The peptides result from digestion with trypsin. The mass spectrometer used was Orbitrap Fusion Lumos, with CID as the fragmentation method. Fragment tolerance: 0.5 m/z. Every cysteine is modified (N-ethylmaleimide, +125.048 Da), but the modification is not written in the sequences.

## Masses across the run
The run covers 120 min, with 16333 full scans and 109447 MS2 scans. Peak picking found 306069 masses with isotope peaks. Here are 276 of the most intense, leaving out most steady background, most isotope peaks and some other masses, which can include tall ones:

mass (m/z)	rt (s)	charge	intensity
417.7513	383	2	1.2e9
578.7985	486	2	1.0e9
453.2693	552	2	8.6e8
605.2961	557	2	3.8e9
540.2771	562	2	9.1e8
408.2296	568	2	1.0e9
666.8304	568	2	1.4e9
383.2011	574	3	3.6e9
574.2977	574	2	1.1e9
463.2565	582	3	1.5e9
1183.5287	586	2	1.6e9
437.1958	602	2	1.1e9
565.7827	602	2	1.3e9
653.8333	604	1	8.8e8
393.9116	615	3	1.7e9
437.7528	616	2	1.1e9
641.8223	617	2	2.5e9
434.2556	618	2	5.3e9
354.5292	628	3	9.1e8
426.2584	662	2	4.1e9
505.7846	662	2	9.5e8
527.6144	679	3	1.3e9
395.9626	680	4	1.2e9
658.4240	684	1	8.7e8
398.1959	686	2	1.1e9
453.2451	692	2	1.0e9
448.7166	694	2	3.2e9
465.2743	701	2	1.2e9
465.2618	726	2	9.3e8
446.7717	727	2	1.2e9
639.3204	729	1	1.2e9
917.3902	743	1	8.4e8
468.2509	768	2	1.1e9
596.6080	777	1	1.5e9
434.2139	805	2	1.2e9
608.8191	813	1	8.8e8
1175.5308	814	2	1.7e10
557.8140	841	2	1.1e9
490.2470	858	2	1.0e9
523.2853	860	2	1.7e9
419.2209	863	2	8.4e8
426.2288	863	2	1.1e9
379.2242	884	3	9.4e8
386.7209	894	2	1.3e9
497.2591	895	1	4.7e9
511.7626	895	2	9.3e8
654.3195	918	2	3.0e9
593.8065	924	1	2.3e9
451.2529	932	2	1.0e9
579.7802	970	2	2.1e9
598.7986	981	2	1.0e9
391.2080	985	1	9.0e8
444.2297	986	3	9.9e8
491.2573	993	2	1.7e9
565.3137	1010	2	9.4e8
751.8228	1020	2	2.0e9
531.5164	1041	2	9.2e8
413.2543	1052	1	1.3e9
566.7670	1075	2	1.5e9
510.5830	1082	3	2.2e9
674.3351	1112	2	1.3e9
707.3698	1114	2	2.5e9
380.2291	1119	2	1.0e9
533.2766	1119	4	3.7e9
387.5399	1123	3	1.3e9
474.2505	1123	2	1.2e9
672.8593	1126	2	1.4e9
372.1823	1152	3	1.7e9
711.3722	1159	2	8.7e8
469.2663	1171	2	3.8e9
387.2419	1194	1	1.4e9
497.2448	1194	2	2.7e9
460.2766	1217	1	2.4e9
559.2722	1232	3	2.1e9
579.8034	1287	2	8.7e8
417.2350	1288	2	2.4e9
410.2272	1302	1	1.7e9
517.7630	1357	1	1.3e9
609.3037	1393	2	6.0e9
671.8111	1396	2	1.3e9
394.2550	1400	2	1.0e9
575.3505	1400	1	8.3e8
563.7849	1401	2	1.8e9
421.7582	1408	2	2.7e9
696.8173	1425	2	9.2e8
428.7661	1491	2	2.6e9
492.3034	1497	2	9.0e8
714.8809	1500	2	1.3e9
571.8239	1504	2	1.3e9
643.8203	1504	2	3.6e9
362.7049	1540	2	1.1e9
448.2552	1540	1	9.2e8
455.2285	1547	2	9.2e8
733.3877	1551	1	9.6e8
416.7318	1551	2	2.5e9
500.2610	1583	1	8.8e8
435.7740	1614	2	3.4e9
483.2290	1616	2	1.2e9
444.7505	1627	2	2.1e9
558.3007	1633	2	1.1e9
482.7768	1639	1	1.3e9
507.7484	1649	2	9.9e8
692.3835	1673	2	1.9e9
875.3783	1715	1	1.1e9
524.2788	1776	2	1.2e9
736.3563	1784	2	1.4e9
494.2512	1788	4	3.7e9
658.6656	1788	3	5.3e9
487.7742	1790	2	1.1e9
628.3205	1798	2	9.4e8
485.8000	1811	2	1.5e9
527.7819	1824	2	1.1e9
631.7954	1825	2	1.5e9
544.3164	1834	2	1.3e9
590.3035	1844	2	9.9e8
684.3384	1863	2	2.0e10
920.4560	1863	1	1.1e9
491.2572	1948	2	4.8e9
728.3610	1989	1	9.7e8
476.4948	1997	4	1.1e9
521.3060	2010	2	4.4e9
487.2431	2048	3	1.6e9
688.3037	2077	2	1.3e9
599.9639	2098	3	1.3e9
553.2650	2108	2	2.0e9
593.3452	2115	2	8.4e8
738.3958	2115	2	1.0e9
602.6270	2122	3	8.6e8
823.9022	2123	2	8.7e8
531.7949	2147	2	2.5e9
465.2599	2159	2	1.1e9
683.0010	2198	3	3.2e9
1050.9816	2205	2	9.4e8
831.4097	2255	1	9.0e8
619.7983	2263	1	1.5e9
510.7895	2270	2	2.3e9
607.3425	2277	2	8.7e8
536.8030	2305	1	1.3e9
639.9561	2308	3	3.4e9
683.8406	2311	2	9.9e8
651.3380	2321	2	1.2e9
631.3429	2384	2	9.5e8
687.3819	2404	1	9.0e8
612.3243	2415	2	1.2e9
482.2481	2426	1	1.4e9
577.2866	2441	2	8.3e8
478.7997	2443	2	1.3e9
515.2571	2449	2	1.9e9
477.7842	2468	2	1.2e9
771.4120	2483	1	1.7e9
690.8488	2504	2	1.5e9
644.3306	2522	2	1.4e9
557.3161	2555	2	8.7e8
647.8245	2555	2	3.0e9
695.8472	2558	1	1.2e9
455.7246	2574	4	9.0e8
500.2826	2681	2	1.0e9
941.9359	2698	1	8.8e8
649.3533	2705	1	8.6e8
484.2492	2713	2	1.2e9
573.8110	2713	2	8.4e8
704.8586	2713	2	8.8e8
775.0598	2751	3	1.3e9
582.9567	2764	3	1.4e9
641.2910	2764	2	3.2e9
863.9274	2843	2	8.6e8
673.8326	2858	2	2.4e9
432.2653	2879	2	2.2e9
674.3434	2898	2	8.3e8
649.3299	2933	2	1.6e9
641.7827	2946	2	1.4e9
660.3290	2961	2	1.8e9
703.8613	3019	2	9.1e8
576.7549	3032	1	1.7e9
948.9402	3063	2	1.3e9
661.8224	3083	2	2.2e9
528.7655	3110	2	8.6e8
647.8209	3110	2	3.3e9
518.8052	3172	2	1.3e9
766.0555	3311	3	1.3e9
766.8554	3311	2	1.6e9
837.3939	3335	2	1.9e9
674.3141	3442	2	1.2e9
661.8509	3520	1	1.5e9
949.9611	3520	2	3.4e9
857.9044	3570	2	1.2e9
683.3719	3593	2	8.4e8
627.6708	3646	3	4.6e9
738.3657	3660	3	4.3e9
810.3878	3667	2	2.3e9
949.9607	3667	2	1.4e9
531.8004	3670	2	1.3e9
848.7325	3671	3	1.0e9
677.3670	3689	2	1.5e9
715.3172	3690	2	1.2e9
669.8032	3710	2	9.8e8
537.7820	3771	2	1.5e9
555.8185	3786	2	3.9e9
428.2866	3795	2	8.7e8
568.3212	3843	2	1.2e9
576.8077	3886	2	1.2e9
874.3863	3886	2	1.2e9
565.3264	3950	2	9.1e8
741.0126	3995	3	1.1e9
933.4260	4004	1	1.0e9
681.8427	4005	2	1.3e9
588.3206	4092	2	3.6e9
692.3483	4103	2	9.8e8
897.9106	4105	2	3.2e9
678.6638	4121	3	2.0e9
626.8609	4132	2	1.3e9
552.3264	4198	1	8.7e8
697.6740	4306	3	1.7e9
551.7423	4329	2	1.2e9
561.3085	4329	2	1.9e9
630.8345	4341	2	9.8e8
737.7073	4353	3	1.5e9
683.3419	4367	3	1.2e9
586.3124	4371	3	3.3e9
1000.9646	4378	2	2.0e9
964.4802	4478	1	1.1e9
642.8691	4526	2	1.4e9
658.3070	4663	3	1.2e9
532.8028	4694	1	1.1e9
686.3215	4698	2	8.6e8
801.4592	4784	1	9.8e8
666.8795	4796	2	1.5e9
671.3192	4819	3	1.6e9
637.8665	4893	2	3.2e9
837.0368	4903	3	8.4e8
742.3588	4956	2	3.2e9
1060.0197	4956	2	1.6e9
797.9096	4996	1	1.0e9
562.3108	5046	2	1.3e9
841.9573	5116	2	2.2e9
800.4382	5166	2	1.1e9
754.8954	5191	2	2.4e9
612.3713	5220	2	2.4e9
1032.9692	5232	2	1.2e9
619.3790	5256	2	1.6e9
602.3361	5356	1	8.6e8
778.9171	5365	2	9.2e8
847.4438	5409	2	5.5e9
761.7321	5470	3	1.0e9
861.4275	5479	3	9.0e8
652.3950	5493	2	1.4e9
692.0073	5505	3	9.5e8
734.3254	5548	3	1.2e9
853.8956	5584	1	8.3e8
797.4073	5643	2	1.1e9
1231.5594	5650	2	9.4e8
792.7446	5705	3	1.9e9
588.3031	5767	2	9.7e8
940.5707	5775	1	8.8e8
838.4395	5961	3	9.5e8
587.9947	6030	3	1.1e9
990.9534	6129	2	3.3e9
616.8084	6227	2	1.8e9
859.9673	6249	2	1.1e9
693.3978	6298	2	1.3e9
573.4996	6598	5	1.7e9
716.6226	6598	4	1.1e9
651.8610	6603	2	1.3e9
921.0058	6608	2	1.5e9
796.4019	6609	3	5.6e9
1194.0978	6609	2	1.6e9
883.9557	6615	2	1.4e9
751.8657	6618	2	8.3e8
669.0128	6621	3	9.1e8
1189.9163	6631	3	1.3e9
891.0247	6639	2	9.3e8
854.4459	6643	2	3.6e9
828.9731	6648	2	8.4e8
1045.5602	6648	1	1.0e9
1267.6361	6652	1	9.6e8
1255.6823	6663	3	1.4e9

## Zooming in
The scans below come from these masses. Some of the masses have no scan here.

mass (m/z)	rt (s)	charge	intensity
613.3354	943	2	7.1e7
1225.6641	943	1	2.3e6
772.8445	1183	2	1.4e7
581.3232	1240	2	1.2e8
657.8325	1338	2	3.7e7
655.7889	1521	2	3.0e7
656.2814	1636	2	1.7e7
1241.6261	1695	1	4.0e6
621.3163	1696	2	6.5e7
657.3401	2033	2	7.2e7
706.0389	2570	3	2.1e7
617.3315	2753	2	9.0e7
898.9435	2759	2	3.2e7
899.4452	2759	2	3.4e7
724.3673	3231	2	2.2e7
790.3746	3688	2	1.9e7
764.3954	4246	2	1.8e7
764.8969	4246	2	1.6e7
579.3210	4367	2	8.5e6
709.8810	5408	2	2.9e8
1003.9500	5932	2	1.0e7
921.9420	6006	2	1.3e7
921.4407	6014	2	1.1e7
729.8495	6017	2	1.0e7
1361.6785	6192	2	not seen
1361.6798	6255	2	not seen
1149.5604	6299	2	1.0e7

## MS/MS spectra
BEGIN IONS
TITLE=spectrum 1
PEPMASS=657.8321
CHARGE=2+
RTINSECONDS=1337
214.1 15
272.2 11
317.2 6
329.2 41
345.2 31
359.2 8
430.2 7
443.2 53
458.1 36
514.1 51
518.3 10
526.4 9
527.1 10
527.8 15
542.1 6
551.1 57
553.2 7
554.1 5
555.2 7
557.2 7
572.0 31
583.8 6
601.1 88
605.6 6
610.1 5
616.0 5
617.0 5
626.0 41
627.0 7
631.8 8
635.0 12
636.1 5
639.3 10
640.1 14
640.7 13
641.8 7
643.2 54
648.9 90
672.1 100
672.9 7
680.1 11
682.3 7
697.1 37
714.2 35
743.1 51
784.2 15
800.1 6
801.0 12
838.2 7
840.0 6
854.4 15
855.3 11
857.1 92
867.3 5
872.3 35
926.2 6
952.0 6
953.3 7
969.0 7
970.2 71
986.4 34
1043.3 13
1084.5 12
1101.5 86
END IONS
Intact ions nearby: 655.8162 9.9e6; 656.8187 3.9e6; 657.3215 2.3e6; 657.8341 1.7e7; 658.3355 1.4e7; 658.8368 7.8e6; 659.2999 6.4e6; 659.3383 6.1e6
Annotated peaks:
  272.2 y2+
  329.2 y3+
  443.2 y4+
  514.1 y5+
  601.1 y6+
  672.1 y7+
  743.1 y8+
  857.1 y9+
  970.2 y10+
  1101.5 y11+
  551.1 y11++
  214.1 b2+
  345.2 b3+
  458.1 b4+
  572.0 b5+
  643.2 b6+
  714.2 b7+
  801.0 b8+
  872.3 b9+
  986.4 b10+
  1043.3 b11+
  953.3 y10-NH3+
  1084.5 y11-NH3+
  555.2 b5-NH3+
  784.2 b8-NH3+
  854.4 b9-H2O+
  317.2 a3+
  430.2 a4+
  648.9 prec-H2O++
  672.9 y7+ isotope
Possible sequences:
  NVMLNAASANGPR, probability 0.99

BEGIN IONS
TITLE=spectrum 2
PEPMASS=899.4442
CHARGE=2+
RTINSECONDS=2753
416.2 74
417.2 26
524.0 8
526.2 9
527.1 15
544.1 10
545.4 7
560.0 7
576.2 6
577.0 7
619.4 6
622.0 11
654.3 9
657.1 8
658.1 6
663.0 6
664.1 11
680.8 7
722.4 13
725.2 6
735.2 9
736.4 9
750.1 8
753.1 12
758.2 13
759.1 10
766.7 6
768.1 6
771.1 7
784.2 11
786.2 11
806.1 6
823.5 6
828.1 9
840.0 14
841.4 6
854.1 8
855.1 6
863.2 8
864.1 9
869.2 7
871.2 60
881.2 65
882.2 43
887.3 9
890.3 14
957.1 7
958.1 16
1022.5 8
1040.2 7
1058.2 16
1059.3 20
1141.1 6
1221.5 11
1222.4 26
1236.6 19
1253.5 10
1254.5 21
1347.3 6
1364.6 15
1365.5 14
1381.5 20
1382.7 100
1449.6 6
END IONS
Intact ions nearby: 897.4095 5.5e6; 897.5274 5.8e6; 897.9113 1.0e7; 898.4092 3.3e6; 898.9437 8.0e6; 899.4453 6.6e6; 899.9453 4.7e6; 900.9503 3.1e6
Annotated peaks:
  416.2 y4+
  544.1 y5+
  657.1 y6+
  758.2 y7+
  887.3 y8+
  958.1 y9+
  1059.3 y10+
  1222.4 y11+
  1449.6 y13+
  725.2 y13++
  871.2 y15++
  576.2 b5+
  840.0 b7+
  1040.2 b9+
  1254.5 b11+
  1382.7 b12+
  527.1 y5-NH3+
  869.2 y8-H2O+
  1364.6 b12-H2O+
  890.3 prec-H2O++
  417.2 y4+ isotope
  1365.5 b12-H2O+ isotope
Possible sequences:
  GYQNLYTAQ(deam)TLQPGDK, probability 0.70
  GYQN(deam)LYTAQTLQPGDK, probability 0.15

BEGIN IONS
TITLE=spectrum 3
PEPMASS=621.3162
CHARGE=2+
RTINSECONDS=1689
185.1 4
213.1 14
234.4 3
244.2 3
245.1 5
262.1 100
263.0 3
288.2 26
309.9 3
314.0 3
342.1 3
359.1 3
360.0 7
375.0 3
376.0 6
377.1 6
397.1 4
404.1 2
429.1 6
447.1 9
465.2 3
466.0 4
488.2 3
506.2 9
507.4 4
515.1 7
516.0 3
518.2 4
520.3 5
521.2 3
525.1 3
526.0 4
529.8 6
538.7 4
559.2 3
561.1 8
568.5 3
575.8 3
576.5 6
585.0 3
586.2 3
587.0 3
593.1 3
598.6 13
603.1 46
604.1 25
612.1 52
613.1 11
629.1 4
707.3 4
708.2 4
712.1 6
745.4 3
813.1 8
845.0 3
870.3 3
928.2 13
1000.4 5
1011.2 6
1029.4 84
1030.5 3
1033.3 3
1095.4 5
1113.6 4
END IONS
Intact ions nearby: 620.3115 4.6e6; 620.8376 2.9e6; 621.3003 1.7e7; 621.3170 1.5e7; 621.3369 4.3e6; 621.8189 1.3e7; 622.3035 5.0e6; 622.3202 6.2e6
Annotated peaks:
  397.1 y3+
  526.0 y4+
  712.1 y6+
  813.1 y7+
  928.2 y8+
  1029.4 y9+
  213.1 b2+
  314.0 b3+
  429.1 b4+
  629.1 b6+
  1095.4 b10+
  506.2 y9-H2O++
  185.1 a2+
  612.1 prec-H2O++
  1030.5 y9+ isotope
Possible sequences:
  LVTDTVSEYSK, probability 0.99

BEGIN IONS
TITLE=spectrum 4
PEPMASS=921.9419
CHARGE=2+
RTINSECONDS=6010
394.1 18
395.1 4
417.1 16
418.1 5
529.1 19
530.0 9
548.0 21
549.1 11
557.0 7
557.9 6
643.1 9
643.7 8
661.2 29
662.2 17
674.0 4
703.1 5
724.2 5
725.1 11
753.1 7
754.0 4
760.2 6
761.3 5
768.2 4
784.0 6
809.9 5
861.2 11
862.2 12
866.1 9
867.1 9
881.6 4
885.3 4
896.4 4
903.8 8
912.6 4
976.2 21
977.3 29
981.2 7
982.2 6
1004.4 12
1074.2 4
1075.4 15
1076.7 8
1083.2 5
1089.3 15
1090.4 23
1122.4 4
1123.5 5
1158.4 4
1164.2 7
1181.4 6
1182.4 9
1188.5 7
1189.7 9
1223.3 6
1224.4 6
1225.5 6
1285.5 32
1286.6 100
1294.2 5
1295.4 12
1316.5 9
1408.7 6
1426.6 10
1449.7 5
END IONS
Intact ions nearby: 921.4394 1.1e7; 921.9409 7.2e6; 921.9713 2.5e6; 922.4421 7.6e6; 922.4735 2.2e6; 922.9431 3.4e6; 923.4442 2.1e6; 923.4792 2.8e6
Annotated peaks:
  417.1 y4+
  548.0 y5+
  661.2 y6+
  760.2 y7+
  861.2 y8+
  976.2 y9+
  1089.3 y10+
  1188.5 y11+
  1285.5 y12+
  394.1 b3+
  557.0 b4+
  753.1 b6+
  866.1 b7+
  981.2 b8+
  1181.4 b10+
  529.1 a4+
  725.1 a6+
  643.1 y6-H2O+ or y12++
  395.1 b3+ isotope
  418.1 y4+ isotope
  754.0 b6+ isotope
Possible sequences:
  YDDYPVLDTVIMGNAR selected as M+1, probability 0.99

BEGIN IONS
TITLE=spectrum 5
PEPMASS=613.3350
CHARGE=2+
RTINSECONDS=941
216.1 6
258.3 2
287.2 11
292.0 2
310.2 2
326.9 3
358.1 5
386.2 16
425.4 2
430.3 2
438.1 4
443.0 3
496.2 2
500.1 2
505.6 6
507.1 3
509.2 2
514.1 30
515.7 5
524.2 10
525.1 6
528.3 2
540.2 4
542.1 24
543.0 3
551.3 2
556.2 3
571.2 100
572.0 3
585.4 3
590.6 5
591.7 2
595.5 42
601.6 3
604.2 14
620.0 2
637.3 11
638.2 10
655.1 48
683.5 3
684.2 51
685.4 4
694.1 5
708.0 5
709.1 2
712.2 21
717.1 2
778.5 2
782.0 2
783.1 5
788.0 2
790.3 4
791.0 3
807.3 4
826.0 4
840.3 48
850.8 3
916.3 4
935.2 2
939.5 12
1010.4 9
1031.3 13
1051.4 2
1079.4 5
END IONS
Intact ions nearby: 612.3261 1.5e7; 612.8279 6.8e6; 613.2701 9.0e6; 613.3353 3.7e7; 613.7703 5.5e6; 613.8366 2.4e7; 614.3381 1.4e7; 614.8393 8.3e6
Annotated peaks:
  514.1 y4+
  571.2 y5+
  684.2 y6+
  783.1 y7+
  840.3 y8+
  939.5 y9+
  1010.4 y10+
  216.1 b2+
  287.2 b3+
  386.2 b4+
  443.0 b5+
  542.1 b6+
  655.1 b7+
  712.2 b8+
  1051.4 b11+
  524.2 b6-H2O+
  637.3 b7-H2O+
  694.1 b8-H2O+
  358.1 a4+
  604.2 prec-H2O++
  543.0 b6+ isotope
  572.0 y5+ isotope
  685.4 y6+ isotope
Possible sequences:
  SQAVGVIGPNQR, probability 0.99

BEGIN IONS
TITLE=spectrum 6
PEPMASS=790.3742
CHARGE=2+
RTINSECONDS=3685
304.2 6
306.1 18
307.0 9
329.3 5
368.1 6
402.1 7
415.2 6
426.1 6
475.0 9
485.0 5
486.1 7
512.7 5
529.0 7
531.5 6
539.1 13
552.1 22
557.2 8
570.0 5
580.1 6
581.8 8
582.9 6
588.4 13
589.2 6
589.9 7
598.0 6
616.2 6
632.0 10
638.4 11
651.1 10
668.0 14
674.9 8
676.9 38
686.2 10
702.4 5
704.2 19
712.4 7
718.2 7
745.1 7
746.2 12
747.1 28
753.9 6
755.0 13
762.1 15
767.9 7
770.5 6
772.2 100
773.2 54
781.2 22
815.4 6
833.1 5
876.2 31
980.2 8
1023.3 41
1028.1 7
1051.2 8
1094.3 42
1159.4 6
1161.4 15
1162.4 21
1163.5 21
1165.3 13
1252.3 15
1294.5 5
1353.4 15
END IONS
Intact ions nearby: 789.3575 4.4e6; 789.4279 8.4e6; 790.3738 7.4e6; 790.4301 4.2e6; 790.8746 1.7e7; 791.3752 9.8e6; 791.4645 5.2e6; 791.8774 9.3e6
Annotated peaks:
  632.0 y4+
  747.1 y5+
  876.2 y6+
  1023.3 y7+
  1094.3 y8+
  1165.3 y9+
  1252.3 y10+
  1353.4 y11+
  676.9 y11++
  415.2 b4+
  486.1 b5+
  557.2 b6+
  704.2 b7+
  686.2 b7-H2O+
  815.4 b8-H2O+
  1159.4 b10-NH3+
  781.2 prec-H2O++
Possible sequences:
  LLTSAAFEDCQTR, probability 0.99

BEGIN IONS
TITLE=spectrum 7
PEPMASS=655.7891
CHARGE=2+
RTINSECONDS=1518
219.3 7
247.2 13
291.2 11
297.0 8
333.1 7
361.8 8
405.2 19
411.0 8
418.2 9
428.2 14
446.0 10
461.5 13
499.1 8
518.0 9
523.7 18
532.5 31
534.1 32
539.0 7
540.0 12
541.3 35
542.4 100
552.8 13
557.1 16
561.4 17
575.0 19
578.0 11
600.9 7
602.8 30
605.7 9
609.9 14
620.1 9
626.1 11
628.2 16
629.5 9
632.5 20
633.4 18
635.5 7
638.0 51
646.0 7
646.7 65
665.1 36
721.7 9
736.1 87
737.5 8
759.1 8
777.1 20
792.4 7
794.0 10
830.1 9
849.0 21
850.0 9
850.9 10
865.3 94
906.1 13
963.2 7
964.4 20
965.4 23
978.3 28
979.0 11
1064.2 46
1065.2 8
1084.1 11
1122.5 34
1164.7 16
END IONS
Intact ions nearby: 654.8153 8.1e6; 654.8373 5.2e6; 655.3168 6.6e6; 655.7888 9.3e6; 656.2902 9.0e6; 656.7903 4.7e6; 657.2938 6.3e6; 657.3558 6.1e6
Annotated peaks:
  291.2 y3+
  405.2 y4+
  534.1 y5+
  665.1 y6+
  736.1 y7+
  865.3 y8+
  978.3 y9+
  1122.5 y11+
  446.0 b5+
  575.0 b6+
  646.0 b7+
  777.1 b8+
  906.1 b9+
  428.2 b5-H2O+
  557.1 b6-H2O+
  628.2 b7-H2O+
  759.1 b8-H2O+
  418.2 a5+
  646.7 prec-H2O++
Possible sequences:
  GMGSLEAMENGSK, probability 0.99

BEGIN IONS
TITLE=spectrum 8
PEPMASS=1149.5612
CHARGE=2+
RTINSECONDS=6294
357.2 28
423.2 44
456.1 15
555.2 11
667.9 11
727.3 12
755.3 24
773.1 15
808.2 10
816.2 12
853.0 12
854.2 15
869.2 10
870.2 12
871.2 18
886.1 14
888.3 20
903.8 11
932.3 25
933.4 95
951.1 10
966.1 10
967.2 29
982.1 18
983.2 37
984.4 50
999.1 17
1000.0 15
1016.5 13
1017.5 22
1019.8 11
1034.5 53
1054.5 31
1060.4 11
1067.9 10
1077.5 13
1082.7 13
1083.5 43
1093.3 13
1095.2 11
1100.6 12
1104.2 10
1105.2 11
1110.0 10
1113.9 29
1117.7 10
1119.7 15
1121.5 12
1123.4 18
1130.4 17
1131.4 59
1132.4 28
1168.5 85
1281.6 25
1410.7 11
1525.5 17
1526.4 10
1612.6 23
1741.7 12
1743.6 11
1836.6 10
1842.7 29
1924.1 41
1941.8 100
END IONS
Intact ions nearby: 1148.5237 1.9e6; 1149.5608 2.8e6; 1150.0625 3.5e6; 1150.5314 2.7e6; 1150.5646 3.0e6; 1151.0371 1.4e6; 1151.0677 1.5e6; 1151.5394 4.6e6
Annotated peaks:
  357.2 y3+
  456.1 y4+
  555.2 y5+
  1054.5 y9+
  1168.5 y10+
  1281.6 y11+
  1410.7 y12+
  1741.7 y15+
  773.1 b7+
  888.3 b8+
  1017.5 b9+
  1130.4 b10+
  1743.6 b15+
  1842.7 b16+
  1941.8 b17+
  870.2 b8-H2O+
  871.2 b8-NH3+
  1525.5 b13-H2O+
  755.3 b7-H2O+ or y7+
  1612.6 b14-H2O+ or y14+
  1526.4 b13-H2O+ isotope
Possible sequences:
  LADQEESDEINACSIVVPIK, probability 0.99

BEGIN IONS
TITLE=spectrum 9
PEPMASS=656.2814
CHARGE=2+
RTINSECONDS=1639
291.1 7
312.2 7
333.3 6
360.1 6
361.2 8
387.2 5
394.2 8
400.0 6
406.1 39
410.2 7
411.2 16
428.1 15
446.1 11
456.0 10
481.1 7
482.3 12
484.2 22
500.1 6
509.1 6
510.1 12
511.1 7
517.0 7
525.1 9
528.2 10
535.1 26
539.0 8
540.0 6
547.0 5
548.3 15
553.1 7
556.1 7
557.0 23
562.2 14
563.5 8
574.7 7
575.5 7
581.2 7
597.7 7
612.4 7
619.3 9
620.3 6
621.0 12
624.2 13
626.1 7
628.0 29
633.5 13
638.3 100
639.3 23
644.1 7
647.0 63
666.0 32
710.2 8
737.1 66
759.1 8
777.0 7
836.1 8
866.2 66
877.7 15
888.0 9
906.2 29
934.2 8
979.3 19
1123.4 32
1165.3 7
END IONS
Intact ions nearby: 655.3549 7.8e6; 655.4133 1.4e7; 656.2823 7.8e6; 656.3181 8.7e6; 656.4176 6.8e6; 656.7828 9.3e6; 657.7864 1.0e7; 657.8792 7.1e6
Relative to scan 7, the neutral mass is about 0.98 Da heavier. Shared peaks include that scan's b5+, b9+ and y3+.
Annotated peaks:
  291.1 y3+
  406.1 y4+
  535.1 y5+
  666.0 y6+
  737.1 y7+
  866.2 y8+
  979.3 y9+
  1123.4 y11+
  562.2 y11++
  446.1 b5+
  906.2 b9+
  1165.3 b12+
  428.1 b5-H2O+
  759.1 b8-H2O+
  647.0 prec-H2O++
Possible sequences:
  GMGSLEAMEN(deam)GSK, probability 0.98

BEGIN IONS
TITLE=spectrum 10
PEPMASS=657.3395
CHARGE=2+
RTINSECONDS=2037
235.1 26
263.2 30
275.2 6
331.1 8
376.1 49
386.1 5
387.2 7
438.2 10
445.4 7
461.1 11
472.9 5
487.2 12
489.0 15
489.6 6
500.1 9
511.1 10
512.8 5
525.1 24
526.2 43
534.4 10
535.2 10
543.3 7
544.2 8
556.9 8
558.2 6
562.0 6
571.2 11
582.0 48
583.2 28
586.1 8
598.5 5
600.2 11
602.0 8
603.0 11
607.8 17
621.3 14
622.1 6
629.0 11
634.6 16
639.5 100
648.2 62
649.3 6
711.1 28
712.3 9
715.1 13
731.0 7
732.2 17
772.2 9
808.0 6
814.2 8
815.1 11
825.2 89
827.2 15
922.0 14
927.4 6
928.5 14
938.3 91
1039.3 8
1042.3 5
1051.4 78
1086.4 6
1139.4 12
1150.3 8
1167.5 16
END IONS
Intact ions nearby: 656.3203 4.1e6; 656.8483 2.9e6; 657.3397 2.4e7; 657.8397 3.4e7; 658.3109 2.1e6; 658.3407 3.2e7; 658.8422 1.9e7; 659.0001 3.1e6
Annotated peaks:
  438.2 y3+
  525.1 y4+
  582.0 y5+
  711.1 y6+
  825.2 y7+
  938.3 y8+
  1051.4 y9+
  526.2 y9++
  607.8 y10++
  376.1 b3+
  603.0 b5+
  732.2 b6+
  1039.3 b9+
  1167.5 b10+
  586.1 b5-NH3+
  715.1 b6-NH3+
  772.2 b7-NH3+
  1150.3 b10-NH3+
  235.1 a2+
  461.1 a4+
  1139.4 a10+
  648.2 prec-H2O++
  712.3 y6+ isotope
Possible sequences:
  VYILNEGSYQK, probability 0.99

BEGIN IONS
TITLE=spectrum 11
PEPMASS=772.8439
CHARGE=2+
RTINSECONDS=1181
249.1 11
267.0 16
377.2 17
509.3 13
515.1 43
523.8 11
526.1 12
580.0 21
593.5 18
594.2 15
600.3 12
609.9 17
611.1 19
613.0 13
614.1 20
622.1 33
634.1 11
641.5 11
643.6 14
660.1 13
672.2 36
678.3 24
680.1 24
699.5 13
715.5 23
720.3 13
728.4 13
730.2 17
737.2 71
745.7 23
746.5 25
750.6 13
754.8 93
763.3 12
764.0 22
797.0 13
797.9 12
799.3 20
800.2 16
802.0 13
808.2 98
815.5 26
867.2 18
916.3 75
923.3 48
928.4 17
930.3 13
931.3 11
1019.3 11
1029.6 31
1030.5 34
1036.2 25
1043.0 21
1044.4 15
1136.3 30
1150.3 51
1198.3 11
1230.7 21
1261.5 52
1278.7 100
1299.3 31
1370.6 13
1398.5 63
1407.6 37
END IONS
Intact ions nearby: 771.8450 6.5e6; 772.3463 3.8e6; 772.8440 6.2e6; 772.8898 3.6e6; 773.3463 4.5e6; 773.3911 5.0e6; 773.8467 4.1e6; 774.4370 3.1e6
Annotated peaks:
  580.0 y6+
  808.2 y7+
  923.3 y8+
  1036.2 y9+
  1150.3 y10+
  1278.7 y11+
  1407.6 y12+
  267.0 b2+
  509.3 b4+
  622.1 b5+
  737.2 b6+
  1136.3 b10+
  1299.3 b11+
  1398.5 b12+
  1019.3 y9-NH3+
  249.1 b2-H2O+
  377.2 b3-H2O+
  764.0 prec-H2O++
Possible sequences:
  HEQNIDCGGGYVK, probability 0.99

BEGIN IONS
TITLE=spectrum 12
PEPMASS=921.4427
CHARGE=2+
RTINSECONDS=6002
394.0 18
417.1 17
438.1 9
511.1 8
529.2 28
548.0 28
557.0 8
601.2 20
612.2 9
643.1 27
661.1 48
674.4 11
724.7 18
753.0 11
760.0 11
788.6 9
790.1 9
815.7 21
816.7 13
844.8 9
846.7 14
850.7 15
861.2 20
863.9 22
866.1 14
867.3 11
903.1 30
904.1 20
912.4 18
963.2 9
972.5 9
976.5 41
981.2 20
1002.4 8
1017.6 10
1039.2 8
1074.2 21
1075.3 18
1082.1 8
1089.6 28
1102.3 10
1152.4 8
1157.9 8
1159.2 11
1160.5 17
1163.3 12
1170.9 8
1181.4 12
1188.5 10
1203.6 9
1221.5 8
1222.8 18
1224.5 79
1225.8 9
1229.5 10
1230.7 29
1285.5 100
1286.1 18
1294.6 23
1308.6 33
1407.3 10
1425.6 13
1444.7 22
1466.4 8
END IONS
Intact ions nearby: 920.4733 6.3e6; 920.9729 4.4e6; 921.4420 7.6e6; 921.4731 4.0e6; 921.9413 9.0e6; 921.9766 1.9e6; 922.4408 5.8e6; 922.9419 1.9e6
Annotated peaks:
  417.1 y4+
  548.0 y5+
  661.1 y6+
  861.2 y8+
  976.5 y9+
  1089.6 y10+
  1188.5 y11+
  1285.5 y12+
  394.0 b3+
  557.0 b4+
  753.0 b6+
  866.1 b7+
  981.2 b8+
  1082.1 b9+
  1181.4 b10+
  1294.6 b11+
  1425.6 b12+
  963.2 b8-H2O+
  1163.3 b10-H2O+
  529.2 a4+
  643.1 y6-H2O+ or y12++
  912.4 prec-H2O++
Possible sequences:
  YDDYPVLDTVIMGNAR, probability 0.99

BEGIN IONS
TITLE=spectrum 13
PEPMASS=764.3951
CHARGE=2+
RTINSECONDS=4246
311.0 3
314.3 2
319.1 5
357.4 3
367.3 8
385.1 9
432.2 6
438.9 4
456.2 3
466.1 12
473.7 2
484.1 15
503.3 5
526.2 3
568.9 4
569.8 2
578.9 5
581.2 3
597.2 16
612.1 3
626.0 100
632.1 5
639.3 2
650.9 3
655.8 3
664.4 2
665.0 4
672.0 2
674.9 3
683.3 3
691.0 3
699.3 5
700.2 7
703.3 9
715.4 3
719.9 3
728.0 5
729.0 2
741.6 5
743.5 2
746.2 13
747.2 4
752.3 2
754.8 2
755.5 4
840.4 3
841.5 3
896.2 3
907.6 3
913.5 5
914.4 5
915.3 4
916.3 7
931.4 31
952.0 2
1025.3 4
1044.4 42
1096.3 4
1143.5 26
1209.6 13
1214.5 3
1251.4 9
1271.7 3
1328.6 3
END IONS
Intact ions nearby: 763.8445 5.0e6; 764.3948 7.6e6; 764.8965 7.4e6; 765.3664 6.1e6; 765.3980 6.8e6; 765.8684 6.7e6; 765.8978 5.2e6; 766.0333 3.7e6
Annotated peaks:
  319.1 y3+
  432.2 y4+
  503.3 y5+
  703.3 y7+
  931.4 y8+
  1044.4 y9+
  1143.5 y10+
  1214.5 y11+
  1328.6 y13+
  700.2 y14++
  385.1 b6+
  484.1 b7+
  597.2 b8+
  896.2 b10+
  1025.3 b11+
  1096.3 b12+
  1209.6 b13+
  456.2 a7+
  466.1 b7-H2O+ or y8++
Possible sequences:
  GAAGGAVLCAEALTAK, probability 0.99

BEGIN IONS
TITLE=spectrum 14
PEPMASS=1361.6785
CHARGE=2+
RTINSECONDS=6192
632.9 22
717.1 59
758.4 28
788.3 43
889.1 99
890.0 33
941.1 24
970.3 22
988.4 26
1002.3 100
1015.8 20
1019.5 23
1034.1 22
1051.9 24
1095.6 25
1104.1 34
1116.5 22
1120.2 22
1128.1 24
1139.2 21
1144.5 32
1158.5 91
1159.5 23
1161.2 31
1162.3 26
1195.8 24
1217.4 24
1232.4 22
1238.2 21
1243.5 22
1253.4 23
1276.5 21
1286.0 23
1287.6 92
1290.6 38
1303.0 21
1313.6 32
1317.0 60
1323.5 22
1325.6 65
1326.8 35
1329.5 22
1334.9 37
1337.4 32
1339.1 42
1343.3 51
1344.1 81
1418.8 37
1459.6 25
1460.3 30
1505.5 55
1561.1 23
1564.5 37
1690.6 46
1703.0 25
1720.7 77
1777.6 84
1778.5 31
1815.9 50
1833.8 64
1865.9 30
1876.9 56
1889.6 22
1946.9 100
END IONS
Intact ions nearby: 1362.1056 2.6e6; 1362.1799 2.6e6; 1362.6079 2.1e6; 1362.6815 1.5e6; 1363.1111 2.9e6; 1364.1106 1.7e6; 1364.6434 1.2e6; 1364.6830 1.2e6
Annotated peaks:
  717.1 y6+
  788.3 y7+
  889.1 y8+
  1002.3 y9+
  1158.5 y11+
  1287.6 y12+
  1459.6 y14+
  1889.6 y18+
  1946.9 y19+
  1104.1 y21++
  1034.1 b10+
  1564.5 b15+
  1720.7 b17+
  1833.8 b18+
  758.4 b7-H2O+
  1144.5 b11-H2O+
  890.0 y8+ isotope
  1159.5 y11+ isotope
Possible sequences:
  DDTIAIFGSNQTTAEGVITANQTLNK, probability 0.99

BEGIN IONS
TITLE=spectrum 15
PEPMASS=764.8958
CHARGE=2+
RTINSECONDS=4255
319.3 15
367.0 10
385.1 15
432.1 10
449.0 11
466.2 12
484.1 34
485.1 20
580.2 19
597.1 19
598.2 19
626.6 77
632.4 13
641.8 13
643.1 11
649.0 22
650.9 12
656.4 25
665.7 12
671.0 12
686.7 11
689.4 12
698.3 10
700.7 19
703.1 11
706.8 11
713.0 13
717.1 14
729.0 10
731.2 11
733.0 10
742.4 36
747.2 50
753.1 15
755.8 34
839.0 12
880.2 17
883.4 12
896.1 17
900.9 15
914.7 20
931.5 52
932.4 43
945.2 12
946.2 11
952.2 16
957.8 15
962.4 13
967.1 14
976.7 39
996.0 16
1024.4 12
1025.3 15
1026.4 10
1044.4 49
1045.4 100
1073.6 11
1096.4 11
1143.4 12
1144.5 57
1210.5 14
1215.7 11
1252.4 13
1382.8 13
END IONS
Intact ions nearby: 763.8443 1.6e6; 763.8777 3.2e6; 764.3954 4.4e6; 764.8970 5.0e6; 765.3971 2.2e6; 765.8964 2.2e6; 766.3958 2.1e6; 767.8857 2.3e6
Annotated peaks:
  319.3 y3+
  432.1 y4+
  632.4 y6+
  703.1 y7+
  931.5 y8+
  1044.4 y9+
  1143.4 y10+
  385.1 b6+
  484.1 b7+
  597.1 b8+
  1025.3 b11+
  1096.4 b12+
  367.0 b6-H2O+
  466.2 b7-H2O+ or y8++
  1026.4 b11+ isotope
Possible sequences:
  GAAGGAVLCAEALTAK selected as M+1, probability 0.99

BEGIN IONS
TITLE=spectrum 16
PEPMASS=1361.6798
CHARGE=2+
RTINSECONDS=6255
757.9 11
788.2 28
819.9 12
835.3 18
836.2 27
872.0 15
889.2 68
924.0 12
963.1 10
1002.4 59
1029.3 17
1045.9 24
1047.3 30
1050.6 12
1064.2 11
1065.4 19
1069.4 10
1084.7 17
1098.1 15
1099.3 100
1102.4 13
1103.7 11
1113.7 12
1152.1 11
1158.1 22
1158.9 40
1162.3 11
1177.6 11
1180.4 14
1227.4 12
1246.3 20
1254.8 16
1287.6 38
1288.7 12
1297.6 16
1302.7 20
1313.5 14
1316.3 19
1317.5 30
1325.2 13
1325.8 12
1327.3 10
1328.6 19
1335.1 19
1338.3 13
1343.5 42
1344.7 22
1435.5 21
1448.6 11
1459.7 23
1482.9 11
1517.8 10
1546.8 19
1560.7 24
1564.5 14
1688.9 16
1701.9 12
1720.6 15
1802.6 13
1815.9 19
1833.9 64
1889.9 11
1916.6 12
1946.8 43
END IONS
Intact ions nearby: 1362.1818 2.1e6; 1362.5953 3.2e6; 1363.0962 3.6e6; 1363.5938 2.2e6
The same precursor as scan 14. Recurring here: scan 14's b18+, y7+, y8+, y9+, y12+, y14+, y18+ and y19+.
Annotated peaks:
  788.2 y7+
  889.2 y8+
  1002.4 y9+
  1287.6 y12+
  1459.7 y14+
  1560.7 y15+
  1688.9 y16+
  1802.6 y17+
  1889.9 y18+
  1946.8 y19+
  1162.3 b11+
  1435.5 b14+
  1564.5 b15+
  1720.6 b17+
  1833.9 b18+
  1246.3 b12-NH3+
  1288.7 y12+ isotope
Possible sequences:
  DDTIAIFGSNQTTAEGVITANQTLNK, probability 0.99

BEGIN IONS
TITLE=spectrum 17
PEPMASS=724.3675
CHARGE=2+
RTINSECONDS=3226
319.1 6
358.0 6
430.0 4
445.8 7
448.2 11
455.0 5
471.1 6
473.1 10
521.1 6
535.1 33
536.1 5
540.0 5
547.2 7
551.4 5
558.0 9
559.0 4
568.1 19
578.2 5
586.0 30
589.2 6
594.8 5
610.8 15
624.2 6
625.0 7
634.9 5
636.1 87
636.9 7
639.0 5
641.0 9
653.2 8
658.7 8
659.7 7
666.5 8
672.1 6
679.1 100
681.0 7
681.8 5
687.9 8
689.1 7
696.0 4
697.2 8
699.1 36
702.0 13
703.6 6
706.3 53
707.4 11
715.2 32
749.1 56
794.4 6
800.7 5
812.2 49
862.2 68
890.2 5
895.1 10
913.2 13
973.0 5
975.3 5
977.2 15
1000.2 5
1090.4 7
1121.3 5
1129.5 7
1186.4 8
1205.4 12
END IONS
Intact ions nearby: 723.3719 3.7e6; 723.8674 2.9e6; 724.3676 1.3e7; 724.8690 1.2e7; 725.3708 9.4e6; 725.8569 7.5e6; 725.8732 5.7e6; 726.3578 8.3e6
Annotated peaks:
  319.1 y3+
  448.2 y4+
  535.1 y5+
  636.1 y6+
  749.1 y7+
  862.2 y8+
  975.3 y9+
  1090.4 y10+
  1205.4 y11+
  358.0 b3+
  473.1 b4+
  586.0 b5+
  699.1 b6+
  812.2 b7+
  913.2 b8+
  1000.2 b9+
  1129.5 b10+
  1186.4 b11+
  430.0 y4-H2O+
  455.0 b4-H2O+
  568.1 b5-H2O+
  794.4 b7-H2O+
  558.0 a5+
  715.2 prec-H2O++
  536.1 y5+ isotope
  636.9 y6+ isotope
Possible sequences:
  LEDDILITSEGSR, probability 0.99

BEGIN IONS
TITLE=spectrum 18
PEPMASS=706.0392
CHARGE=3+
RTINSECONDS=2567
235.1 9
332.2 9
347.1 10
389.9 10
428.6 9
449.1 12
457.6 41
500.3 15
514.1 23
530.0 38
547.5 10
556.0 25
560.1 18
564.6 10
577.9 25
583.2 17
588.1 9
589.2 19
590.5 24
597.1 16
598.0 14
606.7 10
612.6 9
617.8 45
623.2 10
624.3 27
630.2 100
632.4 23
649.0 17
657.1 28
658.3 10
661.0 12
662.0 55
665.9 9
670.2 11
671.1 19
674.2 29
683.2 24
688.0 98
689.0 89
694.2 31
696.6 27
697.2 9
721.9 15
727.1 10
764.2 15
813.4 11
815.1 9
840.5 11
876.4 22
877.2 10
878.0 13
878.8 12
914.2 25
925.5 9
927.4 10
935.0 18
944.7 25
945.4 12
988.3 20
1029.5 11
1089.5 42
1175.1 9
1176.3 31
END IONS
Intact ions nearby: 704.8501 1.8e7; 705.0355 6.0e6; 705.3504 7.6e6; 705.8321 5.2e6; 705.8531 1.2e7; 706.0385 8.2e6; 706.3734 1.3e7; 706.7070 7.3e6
Annotated peaks:
  347.1 y3+
  674.2 y6+
  988.3 y8+
  1089.5 y9+
  670.2 y11++
  727.1 y12++
  944.7 y16++
  630.2 y16+++
  332.2 b6++
  914.2 b8+
  457.6 b8++
  514.1 b9++
  564.6 b10++
  721.9 b12++
  935.0 b16++
  876.4 y15++ or b15-H2O++
Possible sequences:
  NLHANLNHLTWQAQQVTK, probability 0.99

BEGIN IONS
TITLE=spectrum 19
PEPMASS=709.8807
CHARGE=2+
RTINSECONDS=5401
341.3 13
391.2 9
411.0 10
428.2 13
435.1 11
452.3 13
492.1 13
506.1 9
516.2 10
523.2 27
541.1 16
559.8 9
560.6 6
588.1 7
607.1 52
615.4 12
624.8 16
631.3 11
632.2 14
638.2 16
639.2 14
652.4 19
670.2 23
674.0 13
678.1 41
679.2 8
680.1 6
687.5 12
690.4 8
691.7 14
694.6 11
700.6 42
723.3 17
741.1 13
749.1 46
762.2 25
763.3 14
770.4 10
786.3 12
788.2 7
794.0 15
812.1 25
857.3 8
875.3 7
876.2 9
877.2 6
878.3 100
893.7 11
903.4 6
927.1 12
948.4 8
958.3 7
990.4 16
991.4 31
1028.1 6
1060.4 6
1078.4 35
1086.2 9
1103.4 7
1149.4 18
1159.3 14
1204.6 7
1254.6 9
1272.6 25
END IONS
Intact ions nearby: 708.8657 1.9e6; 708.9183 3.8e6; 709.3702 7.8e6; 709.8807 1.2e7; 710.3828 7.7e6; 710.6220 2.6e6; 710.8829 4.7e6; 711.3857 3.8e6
Annotated peaks:
  391.2 y3+
  492.1 y4+
  607.1 y5+
  678.1 y6+
  749.1 y7+
  878.3 y8+
  991.4 y9+
  1078.4 y10+
  1149.4 y11+
  624.8 y12++
  341.3 b4+
  428.2 b5+
  541.1 b6+
  670.2 b7+
  741.1 b8+
  812.1 b9+
  1028.1 b11+
  1159.3 b12+
  1272.6 b13+
  1060.4 y10-H2O+
  523.2 b6-H2O+
  723.3 b8-H2O+
  1254.6 b13-H2O+
  700.6 prec-H2O++
  679.2 y6+ isotope
Possible sequences:
  GLVASIEAADTMLK, probability 0.99

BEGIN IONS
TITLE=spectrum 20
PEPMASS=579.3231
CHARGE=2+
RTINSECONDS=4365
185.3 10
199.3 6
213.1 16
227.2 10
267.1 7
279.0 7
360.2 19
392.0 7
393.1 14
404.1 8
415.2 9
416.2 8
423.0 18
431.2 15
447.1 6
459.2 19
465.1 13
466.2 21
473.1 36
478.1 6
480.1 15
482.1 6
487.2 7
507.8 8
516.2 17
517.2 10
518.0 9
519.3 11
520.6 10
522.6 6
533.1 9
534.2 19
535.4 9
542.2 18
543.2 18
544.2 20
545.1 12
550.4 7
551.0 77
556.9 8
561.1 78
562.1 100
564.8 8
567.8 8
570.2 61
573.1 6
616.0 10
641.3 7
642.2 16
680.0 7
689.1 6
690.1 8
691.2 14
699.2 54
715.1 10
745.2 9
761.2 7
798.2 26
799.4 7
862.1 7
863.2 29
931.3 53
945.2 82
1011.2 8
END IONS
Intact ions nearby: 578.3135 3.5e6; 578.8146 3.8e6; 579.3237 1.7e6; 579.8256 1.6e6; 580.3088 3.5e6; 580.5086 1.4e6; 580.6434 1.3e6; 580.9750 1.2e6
Annotated peaks:
  642.2 y5+
  699.2 y6+
  798.2 y7+
  945.2 y8+
  473.1 y8++
  522.6 y9++
  213.1 b2+
  360.2 b3+
  459.2 b4+
  516.2 b5+
  431.2 a4+
  570.2 prec-H2O++
  799.4 y7+ isotope
Possible sequences:
  IVFVGPCVAK, probability 0.99

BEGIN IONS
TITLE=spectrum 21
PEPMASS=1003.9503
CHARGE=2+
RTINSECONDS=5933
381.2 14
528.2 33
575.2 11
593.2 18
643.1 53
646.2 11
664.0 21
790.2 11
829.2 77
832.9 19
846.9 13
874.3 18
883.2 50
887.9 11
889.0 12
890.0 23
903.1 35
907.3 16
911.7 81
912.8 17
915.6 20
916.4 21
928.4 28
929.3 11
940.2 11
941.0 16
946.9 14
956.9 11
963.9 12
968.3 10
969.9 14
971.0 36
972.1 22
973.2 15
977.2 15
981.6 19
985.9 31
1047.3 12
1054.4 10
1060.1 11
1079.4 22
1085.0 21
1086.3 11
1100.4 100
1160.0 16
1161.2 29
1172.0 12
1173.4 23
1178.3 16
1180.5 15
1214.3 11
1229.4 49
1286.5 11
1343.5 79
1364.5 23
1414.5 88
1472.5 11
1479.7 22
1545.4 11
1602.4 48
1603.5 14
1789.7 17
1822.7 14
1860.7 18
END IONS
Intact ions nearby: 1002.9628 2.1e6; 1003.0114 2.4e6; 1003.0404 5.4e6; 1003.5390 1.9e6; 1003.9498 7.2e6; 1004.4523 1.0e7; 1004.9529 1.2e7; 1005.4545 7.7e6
Annotated peaks:
  528.2 y4+
  643.1 y5+
  829.2 y6+
  928.4 y7+
  1100.4 y9+
  1229.4 y10+
  1343.5 y11+
  1414.5 y12+
  1545.4 y13+
  1602.4 y14+
  883.2 y15++
  1822.7 y16+
  911.7 y16++
  968.3 y17++
  593.2 b6+
  907.3 b9+
  1079.4 b11+
  1178.3 b12+
  1364.5 b13+
  1789.7 b16+
  1860.7 b17+
  575.2 b6-H2O+
  646.2 b7-H2O+
  929.3 y7+ isotope
  1603.5 y14+ isotope
Possible sequences:
  AIGYGMANEGDVWDFYAK, probability 0.99

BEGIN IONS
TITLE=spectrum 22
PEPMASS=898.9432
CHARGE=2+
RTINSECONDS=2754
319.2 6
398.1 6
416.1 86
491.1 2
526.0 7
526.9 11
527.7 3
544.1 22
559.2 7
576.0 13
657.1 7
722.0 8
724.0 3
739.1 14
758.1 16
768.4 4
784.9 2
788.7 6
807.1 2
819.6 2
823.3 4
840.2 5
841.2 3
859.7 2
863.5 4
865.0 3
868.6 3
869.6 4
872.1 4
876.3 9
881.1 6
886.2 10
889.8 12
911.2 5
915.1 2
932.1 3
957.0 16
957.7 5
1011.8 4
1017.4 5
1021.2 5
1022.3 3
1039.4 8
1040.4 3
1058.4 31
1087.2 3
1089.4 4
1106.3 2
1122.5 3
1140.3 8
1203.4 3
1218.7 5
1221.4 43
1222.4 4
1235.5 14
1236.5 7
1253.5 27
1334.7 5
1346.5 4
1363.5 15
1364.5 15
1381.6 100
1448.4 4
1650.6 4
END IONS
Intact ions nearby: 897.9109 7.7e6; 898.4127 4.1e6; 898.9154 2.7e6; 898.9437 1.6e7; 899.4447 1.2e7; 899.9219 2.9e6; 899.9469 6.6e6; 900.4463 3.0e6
Annotated peaks:
  416.1 y4+
  544.1 y5+
  657.1 y6+
  758.1 y7+
  886.2 y8+
  957.0 y9+
  1058.4 y10+
  1221.4 y11+
  1334.7 y12+
  1448.4 y13+
  788.7 y14++
  576.0 b5+
  739.1 b6+
  840.2 b7+
  911.2 b8+
  1039.4 b9+
  1140.3 b10+
  1253.5 b11+
  1381.6 b12+
  1650.6 b15+
  398.1 y4-H2O+
  526.0 y5-H2O+
  526.9 y5-NH3+
  1203.4 y11-H2O+
  559.2 b5-NH3+
  722.0 b6-NH3+
  823.3 b7-NH3+
  1021.2 b9-H2O+
  1122.5 b10-H2O+
  1235.5 b11-H2O+
  1363.5 b12-H2O+
  1364.5 b12-NH3+
  889.8 prec-H2O++
  841.2 b7+ isotope
  1222.4 y11+ isotope
Possible sequences:
  GYQNLYTAQTLQPGDK, probability 0.99

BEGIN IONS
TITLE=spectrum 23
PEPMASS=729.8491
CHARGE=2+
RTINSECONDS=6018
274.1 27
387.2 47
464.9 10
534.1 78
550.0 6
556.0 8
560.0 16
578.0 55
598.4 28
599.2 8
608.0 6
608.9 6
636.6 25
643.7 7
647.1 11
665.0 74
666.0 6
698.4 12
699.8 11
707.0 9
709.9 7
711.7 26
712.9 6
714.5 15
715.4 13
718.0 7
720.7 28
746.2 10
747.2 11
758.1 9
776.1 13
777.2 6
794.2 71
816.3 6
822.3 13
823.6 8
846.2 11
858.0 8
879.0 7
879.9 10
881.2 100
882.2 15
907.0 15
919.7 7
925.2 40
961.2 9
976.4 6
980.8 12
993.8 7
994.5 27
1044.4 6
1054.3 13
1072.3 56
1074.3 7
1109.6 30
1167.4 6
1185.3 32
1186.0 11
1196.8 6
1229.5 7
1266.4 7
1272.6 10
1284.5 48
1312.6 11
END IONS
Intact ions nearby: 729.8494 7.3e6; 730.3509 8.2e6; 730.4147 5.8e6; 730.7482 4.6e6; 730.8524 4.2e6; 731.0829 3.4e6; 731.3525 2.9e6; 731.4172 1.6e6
Annotated peaks:
  274.1 y2+
  387.2 y3+
  534.1 y4+
  794.2 y6+
  881.2 y7+
  994.5 y8+
  1109.6 y9+
  1272.6 y10+
  636.6 y10++
  464.9 b4+
  578.0 b5+
  925.2 b8+
  1072.3 b9+
  1185.3 b10+
  1284.5 b11+
  976.4 y8-H2O+
  560.0 b5-H2O+
  776.1 b7-H2O+
  1054.3 b9-H2O+
  1167.4 b10-H2O+
  1266.4 b11-H2O+
  550.0 a5+
  1044.4 a9+
  647.1 b6-H2O+ or y5-H2O+
  665.0 b6+ or y5+
  720.7 prec-H2O++
  882.2 y7+ isotope
Possible sequences:
  GEYDLSEMFIVR, probability 0.99

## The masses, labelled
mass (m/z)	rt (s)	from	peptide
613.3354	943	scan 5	SQAVGVIGPNQR
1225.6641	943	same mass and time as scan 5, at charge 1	SQAVGVIGPNQR
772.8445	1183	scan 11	HEQNIDCGGGYVK
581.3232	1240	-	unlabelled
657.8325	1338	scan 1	NVMLNAASANGPR
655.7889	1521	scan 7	GMGSLEAMENGSK
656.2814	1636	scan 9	GMGSLEAMEN(deam)GSK
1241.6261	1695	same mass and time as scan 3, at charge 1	LVTDTVSEYSK
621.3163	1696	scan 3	LVTDTVSEYSK
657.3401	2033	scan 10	VYILNEGSYQK
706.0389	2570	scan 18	NLHANLNHLTWQAQQVTK
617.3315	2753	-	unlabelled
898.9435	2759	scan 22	GYQNLYTAQTLQPGDK
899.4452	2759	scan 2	GYQNLYTAQ(deam)TLQPGDK (uncertain)
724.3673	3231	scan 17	LEDDILITSEGSR
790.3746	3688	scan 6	LLTSAAFEDCQTR
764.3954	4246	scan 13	GAAGGAVLCAEALTAK
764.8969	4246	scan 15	GAAGGAVLCAEALTAK selected as M+1
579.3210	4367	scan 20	IVFVGPCVAK
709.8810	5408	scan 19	GLVASIEAADTMLK
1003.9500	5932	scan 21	AIGYGMANEGDVWDFYAK
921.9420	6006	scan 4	YDDYPVLDTVIMGNAR selected as M+1
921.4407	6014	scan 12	YDDYPVLDTVIMGNAR
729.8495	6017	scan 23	GEYDLSEMFIVR
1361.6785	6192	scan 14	DDTIAIFGSNQTTAEGVITANQTLNK
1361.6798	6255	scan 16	DDTIAIFGSNQTTAEGVITANQTLNK
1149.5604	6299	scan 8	LADQEESDEINACSIVVPIK